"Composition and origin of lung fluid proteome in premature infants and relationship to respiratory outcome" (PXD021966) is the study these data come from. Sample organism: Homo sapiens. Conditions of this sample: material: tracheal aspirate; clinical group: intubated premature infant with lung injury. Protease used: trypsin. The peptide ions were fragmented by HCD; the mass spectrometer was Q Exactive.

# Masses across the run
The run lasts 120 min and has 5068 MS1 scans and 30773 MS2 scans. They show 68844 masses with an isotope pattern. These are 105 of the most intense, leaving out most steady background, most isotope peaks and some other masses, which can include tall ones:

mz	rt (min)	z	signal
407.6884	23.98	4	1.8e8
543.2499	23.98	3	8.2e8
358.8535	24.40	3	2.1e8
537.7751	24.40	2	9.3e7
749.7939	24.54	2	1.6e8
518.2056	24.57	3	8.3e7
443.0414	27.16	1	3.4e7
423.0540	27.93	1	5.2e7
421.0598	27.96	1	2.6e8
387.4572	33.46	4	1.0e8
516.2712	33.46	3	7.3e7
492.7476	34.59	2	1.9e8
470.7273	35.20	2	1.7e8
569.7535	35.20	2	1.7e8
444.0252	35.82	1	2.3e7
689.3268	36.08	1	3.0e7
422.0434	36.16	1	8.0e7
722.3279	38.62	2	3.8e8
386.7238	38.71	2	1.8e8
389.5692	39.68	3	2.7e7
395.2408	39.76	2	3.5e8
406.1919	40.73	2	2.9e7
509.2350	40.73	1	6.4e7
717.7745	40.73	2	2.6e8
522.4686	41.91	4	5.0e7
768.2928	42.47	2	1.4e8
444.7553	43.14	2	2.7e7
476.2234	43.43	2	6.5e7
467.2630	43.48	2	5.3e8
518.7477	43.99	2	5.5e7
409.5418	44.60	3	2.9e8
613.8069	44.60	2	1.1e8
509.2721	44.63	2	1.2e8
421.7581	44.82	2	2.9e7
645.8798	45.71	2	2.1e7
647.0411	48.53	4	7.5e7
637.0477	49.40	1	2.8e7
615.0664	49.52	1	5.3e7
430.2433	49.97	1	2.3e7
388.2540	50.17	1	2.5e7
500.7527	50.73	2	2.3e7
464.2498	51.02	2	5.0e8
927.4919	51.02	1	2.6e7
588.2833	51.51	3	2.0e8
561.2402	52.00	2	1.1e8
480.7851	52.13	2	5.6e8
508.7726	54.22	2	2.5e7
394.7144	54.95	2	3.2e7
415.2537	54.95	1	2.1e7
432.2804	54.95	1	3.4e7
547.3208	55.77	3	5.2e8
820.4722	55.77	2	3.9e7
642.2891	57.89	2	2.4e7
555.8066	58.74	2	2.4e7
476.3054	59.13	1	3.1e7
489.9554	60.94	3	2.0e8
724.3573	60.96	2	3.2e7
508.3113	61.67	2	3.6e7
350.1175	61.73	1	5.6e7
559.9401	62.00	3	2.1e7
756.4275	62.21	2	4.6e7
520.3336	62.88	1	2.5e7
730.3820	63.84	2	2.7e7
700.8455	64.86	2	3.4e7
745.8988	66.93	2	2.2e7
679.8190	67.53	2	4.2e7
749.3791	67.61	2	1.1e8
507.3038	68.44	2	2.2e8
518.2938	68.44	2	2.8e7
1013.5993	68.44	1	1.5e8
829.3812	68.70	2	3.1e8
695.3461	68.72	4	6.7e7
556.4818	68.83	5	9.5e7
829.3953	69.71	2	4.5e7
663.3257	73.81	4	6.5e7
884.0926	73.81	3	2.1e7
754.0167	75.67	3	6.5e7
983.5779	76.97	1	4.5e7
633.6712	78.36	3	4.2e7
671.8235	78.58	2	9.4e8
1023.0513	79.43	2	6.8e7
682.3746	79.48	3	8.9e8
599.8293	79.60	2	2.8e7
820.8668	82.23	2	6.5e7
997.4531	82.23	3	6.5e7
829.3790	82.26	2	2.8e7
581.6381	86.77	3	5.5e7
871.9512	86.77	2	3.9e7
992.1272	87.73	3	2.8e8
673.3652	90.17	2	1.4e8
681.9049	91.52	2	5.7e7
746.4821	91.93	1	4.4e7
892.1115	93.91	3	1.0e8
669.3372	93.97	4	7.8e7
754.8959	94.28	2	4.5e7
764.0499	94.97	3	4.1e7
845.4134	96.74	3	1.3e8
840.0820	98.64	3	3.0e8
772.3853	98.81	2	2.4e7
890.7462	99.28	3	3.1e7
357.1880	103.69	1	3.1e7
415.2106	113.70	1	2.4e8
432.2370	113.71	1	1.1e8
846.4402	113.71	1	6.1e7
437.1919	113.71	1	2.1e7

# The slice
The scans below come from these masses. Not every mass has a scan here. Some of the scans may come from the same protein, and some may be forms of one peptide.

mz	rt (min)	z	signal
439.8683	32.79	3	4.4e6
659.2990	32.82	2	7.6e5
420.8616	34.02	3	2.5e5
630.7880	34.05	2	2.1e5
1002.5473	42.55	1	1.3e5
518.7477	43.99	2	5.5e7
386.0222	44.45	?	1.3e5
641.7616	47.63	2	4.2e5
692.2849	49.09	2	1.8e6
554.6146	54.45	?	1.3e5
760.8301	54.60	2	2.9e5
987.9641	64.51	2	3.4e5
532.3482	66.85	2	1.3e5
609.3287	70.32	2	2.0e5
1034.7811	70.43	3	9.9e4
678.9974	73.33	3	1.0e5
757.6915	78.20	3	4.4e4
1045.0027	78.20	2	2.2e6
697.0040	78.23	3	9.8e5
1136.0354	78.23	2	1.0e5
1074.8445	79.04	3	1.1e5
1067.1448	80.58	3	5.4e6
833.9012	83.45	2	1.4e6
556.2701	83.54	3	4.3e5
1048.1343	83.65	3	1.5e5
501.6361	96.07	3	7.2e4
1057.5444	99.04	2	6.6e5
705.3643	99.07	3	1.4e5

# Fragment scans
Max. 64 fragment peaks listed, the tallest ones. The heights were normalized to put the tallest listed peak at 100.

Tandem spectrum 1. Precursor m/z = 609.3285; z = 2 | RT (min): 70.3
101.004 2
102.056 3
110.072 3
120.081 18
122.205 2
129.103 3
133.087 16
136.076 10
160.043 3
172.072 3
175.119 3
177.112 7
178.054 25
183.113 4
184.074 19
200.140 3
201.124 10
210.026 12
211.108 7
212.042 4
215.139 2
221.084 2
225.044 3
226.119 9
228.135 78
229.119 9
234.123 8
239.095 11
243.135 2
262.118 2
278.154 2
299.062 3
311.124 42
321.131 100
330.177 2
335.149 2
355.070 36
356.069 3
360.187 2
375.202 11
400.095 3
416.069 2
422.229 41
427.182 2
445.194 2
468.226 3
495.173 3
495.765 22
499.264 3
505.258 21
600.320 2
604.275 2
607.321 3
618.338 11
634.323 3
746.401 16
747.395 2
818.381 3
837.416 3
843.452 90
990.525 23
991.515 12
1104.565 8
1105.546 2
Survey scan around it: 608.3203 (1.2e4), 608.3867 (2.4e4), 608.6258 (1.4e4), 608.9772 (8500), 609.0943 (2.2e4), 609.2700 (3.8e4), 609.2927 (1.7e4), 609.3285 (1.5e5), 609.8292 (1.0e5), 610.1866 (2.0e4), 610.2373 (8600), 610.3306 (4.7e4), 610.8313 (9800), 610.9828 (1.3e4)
Interpretation: INFPQLGLC[+57.0215]R - 0.99
Source protein: WAP four-disulfide core domain protein 2 (WFDC2, Q14508)
Labelled peaks:
m/z 843.452: y(7)
m/z 228.135: b(2)
m/z 422.229: y(7) 2+
m/z 990.525: y(8)
m/z 495.765: y(8) 2+
m/z 505.258: y(4)
m/z 120.081: immonium F
m/z 746.401: y(6)
m/z 375.202: b(3)
m/z 618.338: y(5)
m/z 226.119: int PQ
m/z 1104.565: y(9)
m/z 234.123: int NF-CO
m/z 211.108: b(2)-NH3
m/z 175.119: y(1)
m/z 200.140: a(2)
m/z 335.149: y(2)
m/z 600.320: b(5)
m/z 262.118: int NF

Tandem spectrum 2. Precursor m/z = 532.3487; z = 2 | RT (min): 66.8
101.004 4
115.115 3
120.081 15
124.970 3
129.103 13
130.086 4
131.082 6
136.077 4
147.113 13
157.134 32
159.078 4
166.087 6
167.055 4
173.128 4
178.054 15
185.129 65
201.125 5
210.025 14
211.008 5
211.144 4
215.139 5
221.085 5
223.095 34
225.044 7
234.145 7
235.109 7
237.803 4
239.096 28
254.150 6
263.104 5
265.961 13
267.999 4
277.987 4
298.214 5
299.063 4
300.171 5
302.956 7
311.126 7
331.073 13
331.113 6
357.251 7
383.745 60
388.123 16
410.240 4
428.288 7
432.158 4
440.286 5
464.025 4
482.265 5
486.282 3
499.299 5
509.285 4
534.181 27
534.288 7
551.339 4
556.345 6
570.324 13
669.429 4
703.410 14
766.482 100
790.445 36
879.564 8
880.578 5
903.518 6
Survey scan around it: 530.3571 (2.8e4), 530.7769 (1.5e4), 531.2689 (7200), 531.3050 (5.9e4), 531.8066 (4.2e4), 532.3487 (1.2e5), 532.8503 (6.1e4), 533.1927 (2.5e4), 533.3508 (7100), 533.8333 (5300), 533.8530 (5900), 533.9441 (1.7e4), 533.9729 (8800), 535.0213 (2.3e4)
Interpretation: ALIPLQAPLK - 0.99
Source protein: Phospholipid transfer protein (PLTP, P55058)
Labelled peaks:
m/z 766.482: y(7)
m/z 185.129: b(2)
m/z 383.745: y(7) 2+
m/z 157.134: a(2)
m/z 129.103: y(1)-H2O
m/z 147.113: y(1)
m/z 879.564: y(8)
m/z 428.288: y(4)
m/z 357.251: y(3)
m/z 556.345: y(5)
m/z 298.214: b(3)
m/z 440.286: y(8) 2+
m/z 669.429: y(6)
m/z 130.086: y(1)-NH3
m/z 211.144: int IP
m/z 410.240: int PLQA

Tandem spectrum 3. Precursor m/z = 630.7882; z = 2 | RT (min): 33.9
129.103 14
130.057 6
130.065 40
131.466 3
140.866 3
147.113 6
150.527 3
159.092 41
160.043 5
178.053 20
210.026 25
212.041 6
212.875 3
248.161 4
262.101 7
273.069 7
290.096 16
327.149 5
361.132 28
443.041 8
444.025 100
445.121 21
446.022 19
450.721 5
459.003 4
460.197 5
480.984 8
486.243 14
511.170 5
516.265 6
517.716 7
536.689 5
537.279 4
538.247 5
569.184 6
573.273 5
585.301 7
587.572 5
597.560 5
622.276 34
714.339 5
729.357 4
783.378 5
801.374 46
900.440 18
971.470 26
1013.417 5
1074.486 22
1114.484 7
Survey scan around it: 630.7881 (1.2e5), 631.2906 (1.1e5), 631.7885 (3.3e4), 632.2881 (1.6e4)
Interpretation: WCAVSEHEATK - 0.99
Source protein: Serotransferrin (TF, P02787)
Labelled peaks:
m/z 801.374: y(7)
m/z 159.092: immonium W
m/z 622.276: p-NH3 2+
m/z 361.132: b(3)
m/z 971.470: y(9)
m/z 1074.486: y(10)
m/z 900.440: y(8)
m/z 290.096: b(2)
m/z 129.103: y(1)-H2O
m/z 486.243: y(9) 2+
m/z 1114.484: b(10)
m/z 262.101: a(2)
m/z 585.301: y(5)
m/z 147.113: y(1)
m/z 714.339: y(6)
m/z 450.721: y(8) 2+
m/z 783.378: y(7)-H2O
m/z 1013.417: b(9)
m/z 460.197: b(4)
m/z 248.161: y(2)

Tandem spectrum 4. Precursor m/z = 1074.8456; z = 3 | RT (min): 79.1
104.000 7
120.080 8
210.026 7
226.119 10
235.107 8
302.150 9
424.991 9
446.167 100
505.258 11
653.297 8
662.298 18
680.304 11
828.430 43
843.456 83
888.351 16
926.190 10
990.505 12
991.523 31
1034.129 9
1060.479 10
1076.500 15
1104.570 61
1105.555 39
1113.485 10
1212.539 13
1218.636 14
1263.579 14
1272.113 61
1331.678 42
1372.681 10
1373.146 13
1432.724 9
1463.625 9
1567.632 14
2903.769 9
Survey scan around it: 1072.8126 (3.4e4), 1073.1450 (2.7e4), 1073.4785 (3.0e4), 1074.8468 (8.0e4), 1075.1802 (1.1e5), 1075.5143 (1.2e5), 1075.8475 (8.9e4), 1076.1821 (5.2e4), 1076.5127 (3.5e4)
Relative to scan 1, the neutral mass is about 2004.87 Da heavier. Recurring here: that scan's y(4), y(7), y(8) and y(9).
Interpretation: ATFC[+57.0215]SLPNDKEGSC[+57.0215]PQVNINFPQLGLC[+57.0215]R - 0.90
Source protein: WAP four-disulfide core domain protein 2 (WFDC2, Q14508)
Labelled peaks:
m/z 843.456: y(7)
m/z 1272.113: y(22) 2+
m/z 1104.570: y(9)
m/z 828.430: y(14) 2+
m/z 1331.678: y(11)
m/z 662.298: b(6)-H2O
m/z 1263.579: b(11)
m/z 1567.632: b(14)
m/z 990.505: y(8)
m/z 680.304: b(6)
m/z 505.258: y(4)
m/z 226.119: int PQ
m/z 302.150: b(3)-H2O
m/z 120.080: immonium F

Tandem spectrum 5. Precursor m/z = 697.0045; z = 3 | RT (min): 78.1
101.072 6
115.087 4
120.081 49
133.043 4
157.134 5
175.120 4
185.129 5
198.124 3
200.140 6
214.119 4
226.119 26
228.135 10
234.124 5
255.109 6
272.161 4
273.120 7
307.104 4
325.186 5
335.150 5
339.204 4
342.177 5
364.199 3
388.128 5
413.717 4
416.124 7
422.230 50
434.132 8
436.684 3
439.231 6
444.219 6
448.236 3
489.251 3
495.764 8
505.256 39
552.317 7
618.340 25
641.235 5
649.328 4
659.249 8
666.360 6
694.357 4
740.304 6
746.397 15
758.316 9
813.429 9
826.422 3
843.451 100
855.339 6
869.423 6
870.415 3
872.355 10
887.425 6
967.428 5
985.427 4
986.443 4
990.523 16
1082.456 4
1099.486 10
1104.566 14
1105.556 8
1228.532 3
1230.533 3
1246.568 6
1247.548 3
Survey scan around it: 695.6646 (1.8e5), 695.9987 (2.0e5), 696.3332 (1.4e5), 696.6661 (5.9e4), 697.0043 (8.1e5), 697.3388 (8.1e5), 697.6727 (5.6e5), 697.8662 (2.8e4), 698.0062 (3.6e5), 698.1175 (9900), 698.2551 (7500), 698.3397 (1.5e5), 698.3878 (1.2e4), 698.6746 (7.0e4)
Relative to scan 1, the neutral mass is about 871.35 Da heavier. The peaks in common include that scan's y(4), y(5), y(6), y(7), y(7) 2+, y(8), y(8) 2+ and y(9). Moved by the same mass: scan 1's b(2) to 1099.486 (b(10) here), b(3) to 1246.568 (b(11) here).
Interpretation: EGSC[+57.0215]PQVNINFPQLGLC[+57.0215]R - 0.99
Source protein: WAP four-disulfide core domain protein 2 (WFDC2, Q14508)
Labelled peaks:
m/z 843.451: y(7)
m/z 422.230: y(7) 2+
m/z 120.081: immonium F
m/z 505.256: y(4)
m/z 226.119: int PQ
m/z 618.340: y(5)
m/z 990.523: y(8)
m/z 746.397: y(6)
m/z 1104.566: y(9)
m/z 872.355: b(8)
m/z 1099.486: b(10)
m/z 228.135: int QV
m/z 758.316: b(7)
m/z 495.764: y(8) 2+
m/z 659.249: b(6)
m/z 434.132: b(4)
m/z 416.124: b(4)-H2O
m/z 552.317: int PQVNI
m/z 439.231: int PQVN
m/z 666.360: int PQVNIN
m/z 740.304: b(7)-H2O
m/z 855.339: b(8)-NH3
m/z 200.140: int QV-CO
m/z 1246.568: b(11)
m/z 101.072: immonium Q
m/z 641.235: b(6)-H2O
m/z 342.177: int QVN
m/z 325.186: int PQV
m/z 335.150: y(2)
m/z 967.428: b(9)-H2O
m/z 1082.456: b(10)-NH3
m/z 413.717: y(7)-NH3 2+
m/z 214.119: int VN
m/z 133.043: immonium C(cam)
m/z 339.204: int PQL
m/z 175.120: y(1)
m/z 826.422: y(7)-NH3
m/z 448.236: y(3)
m/z 1228.532: b(11)-H2O
m/z 198.124: int PQ-CO

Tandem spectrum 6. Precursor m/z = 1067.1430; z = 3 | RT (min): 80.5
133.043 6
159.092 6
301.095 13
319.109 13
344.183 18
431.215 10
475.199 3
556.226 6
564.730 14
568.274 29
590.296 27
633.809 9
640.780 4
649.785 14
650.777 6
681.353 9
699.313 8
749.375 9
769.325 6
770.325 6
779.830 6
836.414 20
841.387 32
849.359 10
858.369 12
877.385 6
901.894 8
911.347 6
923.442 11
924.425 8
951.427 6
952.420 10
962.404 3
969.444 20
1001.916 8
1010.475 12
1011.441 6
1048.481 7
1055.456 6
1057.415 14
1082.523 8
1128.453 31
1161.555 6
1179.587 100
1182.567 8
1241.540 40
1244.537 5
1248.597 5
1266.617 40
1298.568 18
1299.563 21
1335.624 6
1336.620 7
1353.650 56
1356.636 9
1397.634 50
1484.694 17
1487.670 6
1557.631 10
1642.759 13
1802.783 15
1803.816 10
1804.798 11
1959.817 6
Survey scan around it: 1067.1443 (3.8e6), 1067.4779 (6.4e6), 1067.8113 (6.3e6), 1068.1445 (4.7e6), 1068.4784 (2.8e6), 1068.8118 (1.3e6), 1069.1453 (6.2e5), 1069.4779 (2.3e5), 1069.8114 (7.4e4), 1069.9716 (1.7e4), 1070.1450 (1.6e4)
Interpretation: GWDAHTTC[+57.0215]QALGVC[+57.0215]GTMSSPLQC[+57.0215]IHSPDL - 0.99
Source protein: Pulmonary surfactant-associated protein B (SFTPB, P07988)
Labelled peaks:
m/z 1179.587: y(10)
m/z 1353.650: y(12)
m/z 1397.634: b(13)
m/z 1241.540: b(11)
m/z 1266.617: y(11)
m/z 841.387: y(7)
m/z 1128.453: b(10)
m/z 568.274: y(5)
m/z 590.296: y(10) 2+
m/z 1299.563: b(12) M+1
m/z 969.444: y(8)
m/z 1298.568: b(12)
m/z 344.183: y(3)
m/z 1484.694: y(13)
m/z 1802.783: y(16)
m/z 649.785: b(12) 2+
m/z 1057.415: b(9)
m/z 564.730: b(10) 2+
m/z 1642.759: y(15)
m/z 301.095: int C[+57.0215]GT-H2O
m/z 319.109: int C[+57.0215]GT
m/z 858.369: b(16) 2+
m/z 431.215: y(4)
m/z 952.420: y(8)-NH3
m/z 1557.631: b(14)
m/z 849.359: b(16)-H2O 2+
m/z 749.375: int PLQC[+57.0215]IH
m/z 633.809: y(11) 2+
m/z 681.353: y(6)
m/z 901.894: y(16) 2+
m/z 1082.523: y(9)
m/z 1001.916: b(19)-H2O 2+
m/z 699.313: b(13) 2+
m/z 1336.620: y(12)-NH3
m/z 133.043: immonium C(cam)
m/z 556.226: b(10)-NH3 2+
m/z 770.325: b(14)-H2O 2+
m/z 951.427: y(17) 2+
m/z 769.325: b(7)
m/z 911.347: b(8)-H2O
m/z 1335.624: y(12)-H2O
m/z 1161.555: y(10)-H2O
m/z 159.092: immonium W
m/z 1248.597: y(11)-H2O
m/z 640.780: b(12)-H2O 2+

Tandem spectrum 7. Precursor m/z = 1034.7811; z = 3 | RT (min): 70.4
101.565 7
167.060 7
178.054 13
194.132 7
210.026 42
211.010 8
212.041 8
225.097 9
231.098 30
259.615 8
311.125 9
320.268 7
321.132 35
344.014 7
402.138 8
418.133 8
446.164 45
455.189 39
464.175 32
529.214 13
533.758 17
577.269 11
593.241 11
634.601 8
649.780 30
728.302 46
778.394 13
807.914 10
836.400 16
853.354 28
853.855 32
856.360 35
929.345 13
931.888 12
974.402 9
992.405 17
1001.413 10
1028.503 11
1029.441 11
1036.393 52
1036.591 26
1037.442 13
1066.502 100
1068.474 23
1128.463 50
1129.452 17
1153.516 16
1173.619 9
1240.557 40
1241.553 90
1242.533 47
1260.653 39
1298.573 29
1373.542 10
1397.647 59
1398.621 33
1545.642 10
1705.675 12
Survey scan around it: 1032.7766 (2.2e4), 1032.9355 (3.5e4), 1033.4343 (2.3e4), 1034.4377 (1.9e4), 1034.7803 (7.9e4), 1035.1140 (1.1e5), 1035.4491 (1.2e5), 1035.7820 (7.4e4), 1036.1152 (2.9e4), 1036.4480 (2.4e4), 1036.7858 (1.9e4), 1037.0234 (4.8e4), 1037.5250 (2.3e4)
Against scan 6, this peptide measures about 97.09 Da lighter. Recurring here: scan 6's b(10), b(11), b(12), b(12) 2+ and b(13). Shifted by that mass, divided by the ion's charge: that scan's y(15) to 1545.642 (y(14) here), y(16) to 1705.675 (y(15) here), y(16) 2+ to 853.354 (y(15) 2+ here).
Interpretation: GWDAHTTC[+57.0215]QALGVC[+57.0215]GTM[+15.9949]SSPLQC[+57.0215]IHSPD - 0.99
Source protein: Pulmonary surfactant-associated protein B (SFTPB, P07988)
Labelled peaks:
m/z 1066.502: y(9)
m/z 1241.553: b(11)
m/z 1397.647: b(13)
m/z 1128.463: b(10)
m/z 728.302: y(6)
m/z 1240.557: y(11)
m/z 455.189: y(4)
m/z 856.360: y(7)
m/z 853.855: y(15) 2+ M+1
m/z 231.098: y(2)
m/z 649.780: b(12) 2+
m/z 1298.573: b(12)
m/z 853.354: y(15) 2+
m/z 533.758: y(9) 2+
m/z 1153.516: y(10)
m/z 929.345: b(8)
m/z 529.214: b(9) 2+
m/z 931.888: b(17) 2+
m/z 1705.675: y(15)
m/z 577.269: y(10) 2+
m/z 1545.642: y(14)
m/z 225.097: int HS

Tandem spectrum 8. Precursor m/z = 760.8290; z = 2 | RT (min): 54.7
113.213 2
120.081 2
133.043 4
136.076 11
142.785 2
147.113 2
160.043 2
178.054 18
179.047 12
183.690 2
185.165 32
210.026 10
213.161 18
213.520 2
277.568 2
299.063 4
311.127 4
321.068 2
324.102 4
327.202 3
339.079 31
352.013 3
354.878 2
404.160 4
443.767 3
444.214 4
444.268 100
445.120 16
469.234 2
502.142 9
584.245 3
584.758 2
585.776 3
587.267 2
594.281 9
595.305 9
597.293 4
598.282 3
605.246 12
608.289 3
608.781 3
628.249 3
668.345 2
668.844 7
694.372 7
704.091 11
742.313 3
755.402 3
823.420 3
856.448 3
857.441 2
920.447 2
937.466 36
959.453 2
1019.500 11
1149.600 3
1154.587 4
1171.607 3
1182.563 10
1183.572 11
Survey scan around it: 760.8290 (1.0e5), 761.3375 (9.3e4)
Interpretation: LRENELTYYC[+57.0215]C[+57.0215] - 0.99
Source protein: CD59 glycoprotein (CD59, P13987)
Labelled peaks:
m/z 339.079: y(2)
m/z 179.047: y(1)
m/z 1183.572: b(9) M+1
m/z 1019.500: b(8)
m/z 136.076: immonium Y
m/z 1182.563: b(9)
m/z 502.142: y(3)
m/z 133.043: immonium C(cam)
m/z 856.448: b(7)
m/z 755.402: b(6)
m/z 321.068: y(2)-H2O

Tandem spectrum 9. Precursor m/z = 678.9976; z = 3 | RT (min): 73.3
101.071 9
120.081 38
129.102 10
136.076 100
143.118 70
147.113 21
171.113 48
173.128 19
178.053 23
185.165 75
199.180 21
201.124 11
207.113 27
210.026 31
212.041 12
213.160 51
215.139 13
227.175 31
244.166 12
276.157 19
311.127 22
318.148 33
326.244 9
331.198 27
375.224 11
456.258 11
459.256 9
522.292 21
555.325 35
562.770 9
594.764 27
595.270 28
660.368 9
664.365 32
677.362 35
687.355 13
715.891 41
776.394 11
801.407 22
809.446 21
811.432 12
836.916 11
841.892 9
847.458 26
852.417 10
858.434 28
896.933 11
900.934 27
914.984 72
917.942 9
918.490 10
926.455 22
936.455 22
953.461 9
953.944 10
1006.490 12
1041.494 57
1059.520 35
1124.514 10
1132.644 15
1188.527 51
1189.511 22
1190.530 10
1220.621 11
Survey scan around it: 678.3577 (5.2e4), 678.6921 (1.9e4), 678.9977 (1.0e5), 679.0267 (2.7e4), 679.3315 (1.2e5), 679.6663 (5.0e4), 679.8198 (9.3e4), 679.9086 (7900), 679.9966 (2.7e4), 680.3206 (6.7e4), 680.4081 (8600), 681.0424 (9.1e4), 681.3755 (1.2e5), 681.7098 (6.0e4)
Interpretation: none found
Some peaks fit a peptide that may have been co-isolated: AVM[+15.9949]DDFAAFVEK/2 at m/z 679.82, with y(1) 147.113, b(2) 171.113, y(2) 276.157, b(3) 318.148, y(3) 375.224, y(4) 522.292, y(6) 664.365, y(7) 811.432, y(9) 1041.494, y(10) 1188.527

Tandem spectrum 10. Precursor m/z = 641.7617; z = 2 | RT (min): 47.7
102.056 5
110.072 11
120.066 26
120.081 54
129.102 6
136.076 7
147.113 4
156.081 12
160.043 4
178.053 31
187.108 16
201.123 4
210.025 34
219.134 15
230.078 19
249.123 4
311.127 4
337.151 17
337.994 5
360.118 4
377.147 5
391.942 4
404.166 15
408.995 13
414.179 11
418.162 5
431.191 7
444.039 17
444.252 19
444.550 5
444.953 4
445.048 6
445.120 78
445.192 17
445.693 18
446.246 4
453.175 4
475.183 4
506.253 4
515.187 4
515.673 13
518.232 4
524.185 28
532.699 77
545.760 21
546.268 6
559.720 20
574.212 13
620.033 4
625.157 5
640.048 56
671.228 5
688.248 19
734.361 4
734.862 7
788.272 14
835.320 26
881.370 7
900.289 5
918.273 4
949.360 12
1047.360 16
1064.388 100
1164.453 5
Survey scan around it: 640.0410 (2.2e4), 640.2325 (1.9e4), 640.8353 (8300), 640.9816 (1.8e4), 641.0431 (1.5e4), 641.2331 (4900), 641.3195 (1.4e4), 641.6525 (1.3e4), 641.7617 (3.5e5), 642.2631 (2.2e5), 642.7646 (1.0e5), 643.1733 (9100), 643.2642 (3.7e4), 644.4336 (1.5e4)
Interpretation: FEHC[+57.0215]NFNDVT - 0.99
Source protein: CD59 glycoprotein (CD59, P13987)
Labelled peaks:
m/z 1064.388: b(8)
m/z 532.699: b(8) 2+
m/z 120.081: immonium F
m/z 524.185: b(8)-NH3 2+
m/z 835.320: b(6)
m/z 120.066: y(1)
m/z 559.720: y(9)-NH3 2+
m/z 230.078: int ND
m/z 688.248: b(5)
m/z 1047.360: b(8)-NH3
m/z 219.134: y(2)
m/z 574.212: b(4)
m/z 949.360: b(7)
m/z 414.179: b(3)
m/z 110.072: immonium H
m/z 418.162: b(6) 2+
m/z 671.228: b(5)-NH3
m/z 377.147: int FND
m/z 102.056: y(1)-H2O
m/z 475.183: b(7) 2+
m/z 249.123: a(2)
m/z 201.123: y(2)-H2O

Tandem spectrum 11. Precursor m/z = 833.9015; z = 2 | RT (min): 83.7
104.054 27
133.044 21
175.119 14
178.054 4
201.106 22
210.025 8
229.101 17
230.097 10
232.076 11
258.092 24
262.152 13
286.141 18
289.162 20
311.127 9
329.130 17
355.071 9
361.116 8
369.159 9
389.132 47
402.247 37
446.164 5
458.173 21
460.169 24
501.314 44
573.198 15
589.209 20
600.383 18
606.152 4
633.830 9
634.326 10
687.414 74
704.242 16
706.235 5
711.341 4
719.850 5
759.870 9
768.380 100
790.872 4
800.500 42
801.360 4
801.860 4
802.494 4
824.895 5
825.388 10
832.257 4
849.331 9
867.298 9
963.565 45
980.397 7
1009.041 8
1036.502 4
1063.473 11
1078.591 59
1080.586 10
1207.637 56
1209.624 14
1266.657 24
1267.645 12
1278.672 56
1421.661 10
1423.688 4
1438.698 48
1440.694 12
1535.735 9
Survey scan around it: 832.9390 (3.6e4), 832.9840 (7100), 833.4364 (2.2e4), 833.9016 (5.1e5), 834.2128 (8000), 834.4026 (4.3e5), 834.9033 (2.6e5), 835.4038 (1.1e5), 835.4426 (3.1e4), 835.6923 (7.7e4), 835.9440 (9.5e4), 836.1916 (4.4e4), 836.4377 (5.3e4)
Interpretation: EGSDATGDGTKEKPFK - 0.60; or something unlisted - 0.40
Source protein: Asparagine--tRNA ligase, cytoplasmic (NARS1, O43776), if the peptide is right
Labelled peaks:
m/z 1278.672: y(12)
m/z 1207.637: y(11)
m/z 389.132: b(4)
m/z 501.314: y(4)-H2O
m/z 460.169: b(5)
m/z 825.388: p-NH3 2+
m/z 824.895: p-H2O 2+

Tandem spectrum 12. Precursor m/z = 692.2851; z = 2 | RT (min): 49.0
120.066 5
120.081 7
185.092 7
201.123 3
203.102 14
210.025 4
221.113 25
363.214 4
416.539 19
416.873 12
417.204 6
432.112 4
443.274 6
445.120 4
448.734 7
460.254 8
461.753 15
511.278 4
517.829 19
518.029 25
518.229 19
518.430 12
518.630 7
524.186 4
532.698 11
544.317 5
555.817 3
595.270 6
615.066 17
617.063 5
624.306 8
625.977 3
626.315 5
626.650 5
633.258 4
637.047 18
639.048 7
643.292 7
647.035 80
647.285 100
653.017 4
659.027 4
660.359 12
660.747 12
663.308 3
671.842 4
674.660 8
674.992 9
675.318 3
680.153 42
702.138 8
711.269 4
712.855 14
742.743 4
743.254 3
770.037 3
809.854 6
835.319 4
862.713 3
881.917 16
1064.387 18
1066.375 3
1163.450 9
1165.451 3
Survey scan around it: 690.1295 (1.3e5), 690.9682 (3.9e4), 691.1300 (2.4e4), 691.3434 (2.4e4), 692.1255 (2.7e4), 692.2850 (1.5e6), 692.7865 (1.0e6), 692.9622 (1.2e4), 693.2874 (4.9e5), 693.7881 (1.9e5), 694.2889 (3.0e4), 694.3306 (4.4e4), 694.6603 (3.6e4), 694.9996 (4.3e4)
Compared with scan 10, the neutral mass is about 101.05 Da heavier. Shared peaks include that scan's b(6), b(8), b(8) 2+ and y(1).
Interpretation: FEHC[+57.0215]NFNDVTT - 0.70; or something unlisted - 0.30
Source protein: CD59 glycoprotein (CD59, P13987), if the peptide is right
Labelled peaks:
m/z 221.113: y(2)
m/z 1064.387: b(8)
m/z 203.102: y(2)-H2O
m/z 532.698: b(8) 2+
m/z 1163.450: b(9)
m/z 120.081: immonium F
m/z 120.066: y(1)
m/z 524.186: b(8)-NH3 2+
m/z 835.319: b(6)

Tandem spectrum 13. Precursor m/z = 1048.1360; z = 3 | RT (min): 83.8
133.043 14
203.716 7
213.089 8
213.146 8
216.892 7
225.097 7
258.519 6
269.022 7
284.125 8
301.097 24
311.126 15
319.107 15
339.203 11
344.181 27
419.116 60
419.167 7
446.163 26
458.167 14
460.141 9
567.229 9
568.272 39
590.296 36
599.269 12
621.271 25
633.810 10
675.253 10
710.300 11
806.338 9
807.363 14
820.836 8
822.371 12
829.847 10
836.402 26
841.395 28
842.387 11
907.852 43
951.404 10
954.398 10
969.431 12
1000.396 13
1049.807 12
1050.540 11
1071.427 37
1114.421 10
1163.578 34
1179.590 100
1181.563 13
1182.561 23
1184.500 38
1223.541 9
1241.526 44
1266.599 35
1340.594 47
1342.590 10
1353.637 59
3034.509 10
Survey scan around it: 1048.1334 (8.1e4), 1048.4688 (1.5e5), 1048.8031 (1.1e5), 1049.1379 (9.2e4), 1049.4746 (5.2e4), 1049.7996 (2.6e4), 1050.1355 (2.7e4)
Against scan 6, the neutral mass is about 57.02 Da lighter. Shared peaks include scan 6's y(5), y(7), y(8), y(10), y(10) 2+, y(11), y(11) 2+ and y(12). Moved by the same mass, divided by the ion's charge: scan 6's b(9) to 1000.396 (b(8) here), b(10) to 1071.427 (b(9) here), b(11) to 1184.500 (b(10) here), b(12) to 1241.526 (b(11) here), b(12) 2+ to 621.271 (b(11) 2+ here).
Interpretation: WDAHTTC[+57.0215]QALGVC[+57.0215]GTMSSPLQC[+57.0215]IHSPDL - 0.90
Source protein: Pulmonary surfactant-associated protein B (SFTPB, P07988)
Labelled peaks:
m/z 1179.590: y(10)
m/z 1353.637: y(12)
m/z 1340.594: b(12)
m/z 1241.526: b(11)
m/z 568.272: y(5)
m/z 1184.500: b(10)
m/z 1071.427: b(9)
m/z 590.296: y(10) 2+
m/z 1266.599: y(11)
m/z 841.395: y(7)
m/z 344.181: y(3)
m/z 621.271: b(11) 2+
m/z 301.097: int C[+57.0215]GT-H2O
m/z 319.107: int C[+57.0215]GT
m/z 133.043: immonium C(cam)
m/z 1000.396: b(8)
m/z 969.431: y(8)
m/z 339.203: int PLQ
m/z 829.847: b(15) 2+
m/z 633.810: y(11) 2+
m/z 1223.541: b(11)-H2O
m/z 820.836: b(15)-H2O 2+
m/z 213.089: int PD
m/z 225.097: int HS

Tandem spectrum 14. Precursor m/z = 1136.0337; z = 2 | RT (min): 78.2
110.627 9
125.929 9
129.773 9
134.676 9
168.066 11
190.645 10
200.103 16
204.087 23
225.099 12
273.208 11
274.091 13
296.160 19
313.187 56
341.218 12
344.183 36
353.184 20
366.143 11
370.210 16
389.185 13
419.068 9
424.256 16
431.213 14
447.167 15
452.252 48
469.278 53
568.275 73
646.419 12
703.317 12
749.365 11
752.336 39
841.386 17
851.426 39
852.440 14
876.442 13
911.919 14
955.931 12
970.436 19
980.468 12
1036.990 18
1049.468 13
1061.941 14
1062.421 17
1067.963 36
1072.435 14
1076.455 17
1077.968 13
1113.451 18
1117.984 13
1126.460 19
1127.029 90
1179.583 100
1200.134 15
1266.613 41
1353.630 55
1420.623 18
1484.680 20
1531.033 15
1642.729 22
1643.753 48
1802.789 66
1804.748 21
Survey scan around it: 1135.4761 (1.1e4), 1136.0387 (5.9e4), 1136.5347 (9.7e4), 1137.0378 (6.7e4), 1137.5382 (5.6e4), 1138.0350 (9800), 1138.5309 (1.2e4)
Against scan 13, the neutral mass is about 871.33 Da lighter. Shared peaks include that scan's y(3), y(5), y(7), y(10), y(11) and y(12).
Interpretation: QALGVC[+57.0215]GTMSSPLQC[+57.0215]IHSPDL - 0.99
Source protein: Pulmonary surfactant-associated protein B (SFTPB, P07988)
Labelled peaks:
m/z 1179.583: y(10)
m/z 1127.029: p-H2O 2+
m/z 568.275: y(5)
m/z 1802.789: y(16)
m/z 313.187: b(3)
m/z 1353.630: y(12)
m/z 469.278: b(5)
m/z 452.252: b(5)-NH3
m/z 1266.613: y(11)
m/z 344.183: y(3)
m/z 1642.729: y(15)
m/z 353.184: b(4)-NH3
m/z 1484.680: y(13)
m/z 296.160: b(3)-NH3
m/z 841.386: y(7)
m/z 370.210: b(4)
m/z 200.103: b(2)
m/z 911.919: b(17)-H2O 2+
m/z 431.213: y(4)
m/z 341.218: int ALGV
m/z 955.931: b(18)-NH3 2+
m/z 225.099: int HS

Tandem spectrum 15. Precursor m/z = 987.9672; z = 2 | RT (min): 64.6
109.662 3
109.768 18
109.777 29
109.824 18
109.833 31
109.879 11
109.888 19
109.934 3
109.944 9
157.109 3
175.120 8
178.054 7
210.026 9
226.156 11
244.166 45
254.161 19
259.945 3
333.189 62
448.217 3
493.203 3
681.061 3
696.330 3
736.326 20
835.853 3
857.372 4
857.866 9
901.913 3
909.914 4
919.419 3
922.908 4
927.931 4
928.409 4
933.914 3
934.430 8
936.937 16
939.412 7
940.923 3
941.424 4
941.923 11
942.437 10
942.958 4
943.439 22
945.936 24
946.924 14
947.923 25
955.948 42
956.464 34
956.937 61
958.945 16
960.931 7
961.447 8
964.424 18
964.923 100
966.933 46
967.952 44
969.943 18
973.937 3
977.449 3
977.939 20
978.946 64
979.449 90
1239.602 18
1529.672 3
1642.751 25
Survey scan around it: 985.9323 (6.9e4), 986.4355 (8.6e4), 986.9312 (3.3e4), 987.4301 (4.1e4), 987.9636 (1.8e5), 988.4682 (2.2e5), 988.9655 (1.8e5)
Interpretation: no reliable match

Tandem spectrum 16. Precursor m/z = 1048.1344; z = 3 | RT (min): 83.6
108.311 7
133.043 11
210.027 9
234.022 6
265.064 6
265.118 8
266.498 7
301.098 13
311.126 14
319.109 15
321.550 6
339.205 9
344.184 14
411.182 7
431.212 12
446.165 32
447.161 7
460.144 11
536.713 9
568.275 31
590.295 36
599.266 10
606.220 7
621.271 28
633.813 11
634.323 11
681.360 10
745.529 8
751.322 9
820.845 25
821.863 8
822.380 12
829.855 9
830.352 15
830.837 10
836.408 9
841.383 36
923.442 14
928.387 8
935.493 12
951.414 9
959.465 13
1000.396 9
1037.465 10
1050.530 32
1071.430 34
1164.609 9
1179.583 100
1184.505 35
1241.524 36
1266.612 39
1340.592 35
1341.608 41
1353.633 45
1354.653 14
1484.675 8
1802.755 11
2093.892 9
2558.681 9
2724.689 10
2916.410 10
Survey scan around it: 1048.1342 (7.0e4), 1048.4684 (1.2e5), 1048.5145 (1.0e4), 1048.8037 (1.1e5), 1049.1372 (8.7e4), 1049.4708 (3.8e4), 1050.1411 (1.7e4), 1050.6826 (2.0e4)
The same precursor as scan 13 and at about the same time. The peaks in common include scan 13's y(3), y(5), y(7), y(10), y(10) 2+, y(11), y(11) 2+ and y(12).
Interpretation: WDAHTTC[+57.0215]QALGVC[+57.0215]GTMSSPLQC[+57.0215]IHSPDL - 0.99
Source protein: Pulmonary surfactant-associated protein B (SFTPB, P07988)
Labelled peaks:
m/z 1179.583: y(10)
m/z 1353.633: y(12)
m/z 1266.612: y(11)
m/z 1241.524: b(11)
m/z 590.295: y(10) 2+
m/z 841.383: y(7)
m/z 1184.505: b(10)
m/z 1340.592: b(12)
m/z 1071.430: b(9)
m/z 568.275: y(5)
m/z 621.271: b(11) 2+
m/z 820.845: b(15)-H2O 2+
m/z 319.109: int C[+57.0215]GT
m/z 830.352: b(15) 2+ M+1
m/z 344.184: y(3)
m/z 301.098: int C[+57.0215]GT-H2O
m/z 431.212: y(4)
m/z 133.043: immonium C(cam)
m/z 1802.755: y(16)
m/z 633.813: y(11) 2+
m/z 681.360: y(6)
m/z 951.414: y(17) 2+
m/z 1000.396: b(8)
m/z 829.855: b(15) 2+
m/z 1484.675: y(13)
m/z 411.182: int C[+57.0215]IH

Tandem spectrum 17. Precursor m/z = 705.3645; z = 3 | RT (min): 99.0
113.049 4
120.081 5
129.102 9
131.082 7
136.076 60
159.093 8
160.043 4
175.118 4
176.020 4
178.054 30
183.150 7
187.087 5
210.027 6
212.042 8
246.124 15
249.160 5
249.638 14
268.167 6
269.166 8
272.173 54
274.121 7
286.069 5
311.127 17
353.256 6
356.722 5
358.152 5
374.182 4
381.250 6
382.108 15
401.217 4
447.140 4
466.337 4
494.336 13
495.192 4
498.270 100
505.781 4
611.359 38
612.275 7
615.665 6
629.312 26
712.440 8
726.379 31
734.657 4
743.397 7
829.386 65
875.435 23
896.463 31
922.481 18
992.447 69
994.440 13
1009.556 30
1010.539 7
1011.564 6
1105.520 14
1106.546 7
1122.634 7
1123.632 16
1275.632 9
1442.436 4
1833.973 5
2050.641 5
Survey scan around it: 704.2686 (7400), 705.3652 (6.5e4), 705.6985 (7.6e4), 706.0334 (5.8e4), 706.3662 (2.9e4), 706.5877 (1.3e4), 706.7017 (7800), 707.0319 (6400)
Interpretation: SAGWNIPIGLLYCDLPEPR - 0.99
Source protein: Serotransferrin (TF, P02787)
Labelled peaks:
m/z 498.270: y(4)
m/z 992.447: y(8)
m/z 829.386: y(7)
m/z 136.076: immonium Y
m/z 272.173: y(2)
m/z 611.359: y(5)
m/z 726.379: y(6)
m/z 896.463: b(9)
m/z 1009.556: b(10)
m/z 629.312: b(6)
m/z 382.108: int YCD
m/z 249.638: y(4) 2+
m/z 1105.520: y(9)
m/z 494.336: int PIGLL
m/z 1275.632: y(11)
m/z 159.093: immonium W
m/z 612.275: b(6)-NH3
m/z 1122.634: b(11)
m/z 743.397: y(13) 2+
m/z 131.082: a(2)
m/z 381.250: int IPIG
m/z 268.167: int PIG
m/z 358.152: int GWN
m/z 401.217: y(3)
m/z 175.118: y(1)
m/z 495.192: int LYCD

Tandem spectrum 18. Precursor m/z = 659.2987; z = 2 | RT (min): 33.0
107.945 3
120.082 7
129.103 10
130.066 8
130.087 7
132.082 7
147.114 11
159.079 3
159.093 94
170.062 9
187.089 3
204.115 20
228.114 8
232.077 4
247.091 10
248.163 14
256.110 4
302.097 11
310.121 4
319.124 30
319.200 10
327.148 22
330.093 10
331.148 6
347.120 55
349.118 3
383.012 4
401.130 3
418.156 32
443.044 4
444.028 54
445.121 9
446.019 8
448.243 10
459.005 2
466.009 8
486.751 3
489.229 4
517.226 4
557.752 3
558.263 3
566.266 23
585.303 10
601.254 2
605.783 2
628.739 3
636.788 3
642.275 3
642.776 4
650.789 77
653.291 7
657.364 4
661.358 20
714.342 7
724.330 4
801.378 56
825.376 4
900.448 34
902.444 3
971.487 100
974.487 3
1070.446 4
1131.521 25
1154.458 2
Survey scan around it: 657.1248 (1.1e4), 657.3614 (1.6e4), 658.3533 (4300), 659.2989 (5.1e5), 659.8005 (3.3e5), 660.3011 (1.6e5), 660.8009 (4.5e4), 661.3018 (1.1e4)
Against scan 3, this peptide measures about 57.02 Da heavier. Shared peaks include that scan's y(1), y(2), y(5), y(6), y(7), y(8) and y(9). Shifted by that mass: scan 3's b(2) to 347.120, b(3) to 418.156, b(4) to 517.226, b(9) to 1070.446, y(10) to 1131.521.
Interpretation: WC[+57.0215]AVSEHEATK - 0.99
Source protein: Serotransferrin (TF, P02787)
Labelled peaks:
m/z 971.487: y(9)
m/z 159.093: immonium W
m/z 650.789: p-NH3 2+
m/z 801.378: y(7)
m/z 347.120: b(2)
m/z 900.448: y(8)
m/z 418.156: b(3)
m/z 319.124: a(2)
m/z 1131.521: y(10)
m/z 566.266: y(10) 2+
m/z 248.163: y(2)
m/z 147.114: y(1)
m/z 585.303: y(5)
m/z 129.103: y(1)-H2O
m/z 448.243: y(4)
m/z 319.200: y(3)
m/z 130.087: y(1)-NH3
m/z 714.342: y(6)
m/z 331.148: int C[+57.0215]AV
m/z 232.077: int C[+57.0215]A
m/z 517.226: b(4)
m/z 489.229: a(4)
m/z 1070.446: b(9)
m/z 557.752: y(10)-NH3 2+

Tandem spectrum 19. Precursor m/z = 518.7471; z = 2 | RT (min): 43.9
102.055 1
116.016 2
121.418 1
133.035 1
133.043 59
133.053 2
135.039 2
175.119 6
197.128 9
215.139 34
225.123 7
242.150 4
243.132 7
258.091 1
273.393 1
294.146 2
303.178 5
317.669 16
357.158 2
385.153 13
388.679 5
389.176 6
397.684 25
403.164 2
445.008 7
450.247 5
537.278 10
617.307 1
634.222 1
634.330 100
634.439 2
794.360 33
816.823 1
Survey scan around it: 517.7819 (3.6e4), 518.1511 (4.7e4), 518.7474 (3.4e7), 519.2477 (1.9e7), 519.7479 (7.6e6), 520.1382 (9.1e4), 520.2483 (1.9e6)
Interpretation: no reliable match

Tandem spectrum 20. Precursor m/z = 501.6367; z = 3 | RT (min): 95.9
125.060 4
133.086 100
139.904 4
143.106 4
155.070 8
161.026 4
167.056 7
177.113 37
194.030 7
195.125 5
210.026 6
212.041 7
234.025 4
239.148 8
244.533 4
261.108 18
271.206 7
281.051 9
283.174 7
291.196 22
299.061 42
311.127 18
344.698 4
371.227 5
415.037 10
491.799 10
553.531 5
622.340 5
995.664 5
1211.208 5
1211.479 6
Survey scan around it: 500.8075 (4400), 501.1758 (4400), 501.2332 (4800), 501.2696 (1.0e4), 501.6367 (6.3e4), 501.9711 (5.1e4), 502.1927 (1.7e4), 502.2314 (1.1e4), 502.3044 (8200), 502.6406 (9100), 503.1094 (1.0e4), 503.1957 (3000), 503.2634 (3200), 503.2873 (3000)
Interpretation: no reliable match

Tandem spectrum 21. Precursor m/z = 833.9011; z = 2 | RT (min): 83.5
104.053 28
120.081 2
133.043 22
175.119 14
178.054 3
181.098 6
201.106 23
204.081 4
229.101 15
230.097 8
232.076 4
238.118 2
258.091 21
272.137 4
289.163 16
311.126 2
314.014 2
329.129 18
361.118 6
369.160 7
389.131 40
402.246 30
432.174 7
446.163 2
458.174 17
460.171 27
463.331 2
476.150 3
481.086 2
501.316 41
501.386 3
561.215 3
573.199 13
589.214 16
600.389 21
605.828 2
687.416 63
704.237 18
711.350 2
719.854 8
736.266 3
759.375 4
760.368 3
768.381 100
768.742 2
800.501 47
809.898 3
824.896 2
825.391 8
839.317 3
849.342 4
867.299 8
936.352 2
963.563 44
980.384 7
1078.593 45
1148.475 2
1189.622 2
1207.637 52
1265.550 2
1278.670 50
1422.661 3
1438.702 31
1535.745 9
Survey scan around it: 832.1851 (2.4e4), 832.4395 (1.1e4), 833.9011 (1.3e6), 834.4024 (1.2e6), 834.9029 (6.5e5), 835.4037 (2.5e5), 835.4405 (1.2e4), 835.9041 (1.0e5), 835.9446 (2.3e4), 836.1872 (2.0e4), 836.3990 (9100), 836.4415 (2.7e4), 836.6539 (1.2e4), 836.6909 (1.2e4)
Interpretation: EGSDATGDGTKEKPFK - 0.90
Source protein: Asparagine--tRNA ligase, cytoplasmic (NARS1, O43776)
Labelled peaks:
m/z 1207.637: y(11)
m/z 1278.670: y(12)
m/z 389.131: b(4)
m/z 460.171: b(5)
m/z 825.391: p-NH3 2+
m/z 432.174: a(5)
m/z 760.368: y(15)-H2O 2+
m/z 561.215: b(6)
m/z 824.896: p-H2O 2+
m/z 1148.475: b(12)
m/z 120.081: immonium F
m/z 1189.622: y(11)-H2O

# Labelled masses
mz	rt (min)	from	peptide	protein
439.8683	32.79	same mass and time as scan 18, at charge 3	WC[+57.0215]AVSEHEATK	TF
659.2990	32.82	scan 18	WC[+57.0215]AVSEHEATK	TF
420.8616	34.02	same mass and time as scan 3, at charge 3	WCAVSEHEATK	TF
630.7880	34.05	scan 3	WCAVSEHEATK	TF
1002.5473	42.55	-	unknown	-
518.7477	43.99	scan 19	unknown	-
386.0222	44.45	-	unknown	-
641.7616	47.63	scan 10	FEHC[+57.0215]NFNDVT	CD59
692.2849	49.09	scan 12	FEHC[+57.0215]NFNDVTT (uncertain)	CD59, if the peptide is right
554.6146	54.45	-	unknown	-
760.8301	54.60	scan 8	LRENELTYYC[+57.0215]C[+57.0215]	CD59
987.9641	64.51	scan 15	unknown	-
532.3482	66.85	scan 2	ALIPLQAPLK	PLTP
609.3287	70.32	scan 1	INFPQLGLC[+57.0215]R	WFDC2
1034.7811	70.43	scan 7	GWDAHTTC[+57.0215]QALGVC[+57.0215]GTM[+15.9949]SSPLQC[+57.0215]IHSPD	SFTPB
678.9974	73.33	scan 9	unknown	-
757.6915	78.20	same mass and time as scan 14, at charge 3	QALGVC[+57.0215]GTMSSPLQC[+57.0215]IHSPDL	SFTPB
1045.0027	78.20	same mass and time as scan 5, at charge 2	EGSC[+57.0215]PQVNINFPQLGLC[+57.0215]R	WFDC2
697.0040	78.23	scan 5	EGSC[+57.0215]PQVNINFPQLGLC[+57.0215]R	WFDC2
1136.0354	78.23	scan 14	QALGVC[+57.0215]GTMSSPLQC[+57.0215]IHSPDL	SFTPB
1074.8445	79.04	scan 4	ATFC[+57.0215]SLPNDKEGSC[+57.0215]PQVNINFPQLGLC[+57.0215]R	WFDC2
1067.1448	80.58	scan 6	GWDAHTTC[+57.0215]QALGVC[+57.0215]GTMSSPLQC[+57.0215]IHSPDL	SFTPB
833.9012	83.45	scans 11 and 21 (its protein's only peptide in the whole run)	EGSDATGDGTKEKPFK	NARS1 (rests on one peptide)
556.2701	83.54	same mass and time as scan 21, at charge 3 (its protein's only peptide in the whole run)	EGSDATGDGTKEKPFK	NARS1 (rests on one peptide)
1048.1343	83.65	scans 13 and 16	WDAHTTC[+57.0215]QALGVC[+57.0215]GTMSSPLQC[+57.0215]IHSPDL	SFTPB
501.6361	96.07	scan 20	unknown	-
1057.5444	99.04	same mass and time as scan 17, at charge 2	SAGWNIPIGLLYCDLPEPR	TF
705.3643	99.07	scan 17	SAGWNIPIGLLYCDLPEPR	TF

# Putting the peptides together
- Scans 1, 4 and 5: 3 peptides of WAP four-disulfide core domain protein 2 (WFDC2, Q14508). These scans cover residues 67-94 of its 124 residues.
- Scans 3, 17 and 18: 2 peptides of Serotransferrin (TF, P02787). These scans cover residues 27-37 and 144-162 of its 698 residues.
- Scans 6, 7, 13, 14 and 16: 4 peptides of Pulmonary surfactant-associated protein B (SFTPB, P07988). These scans cover residues 353-381 of its 381 residues.
- Scans 8 and 10: 2 peptides of CD59 glycoprotein (CD59, P13987). These scans cover residues 67-76 and 79-89 of its 128 residues. Scan 12 may belong here too.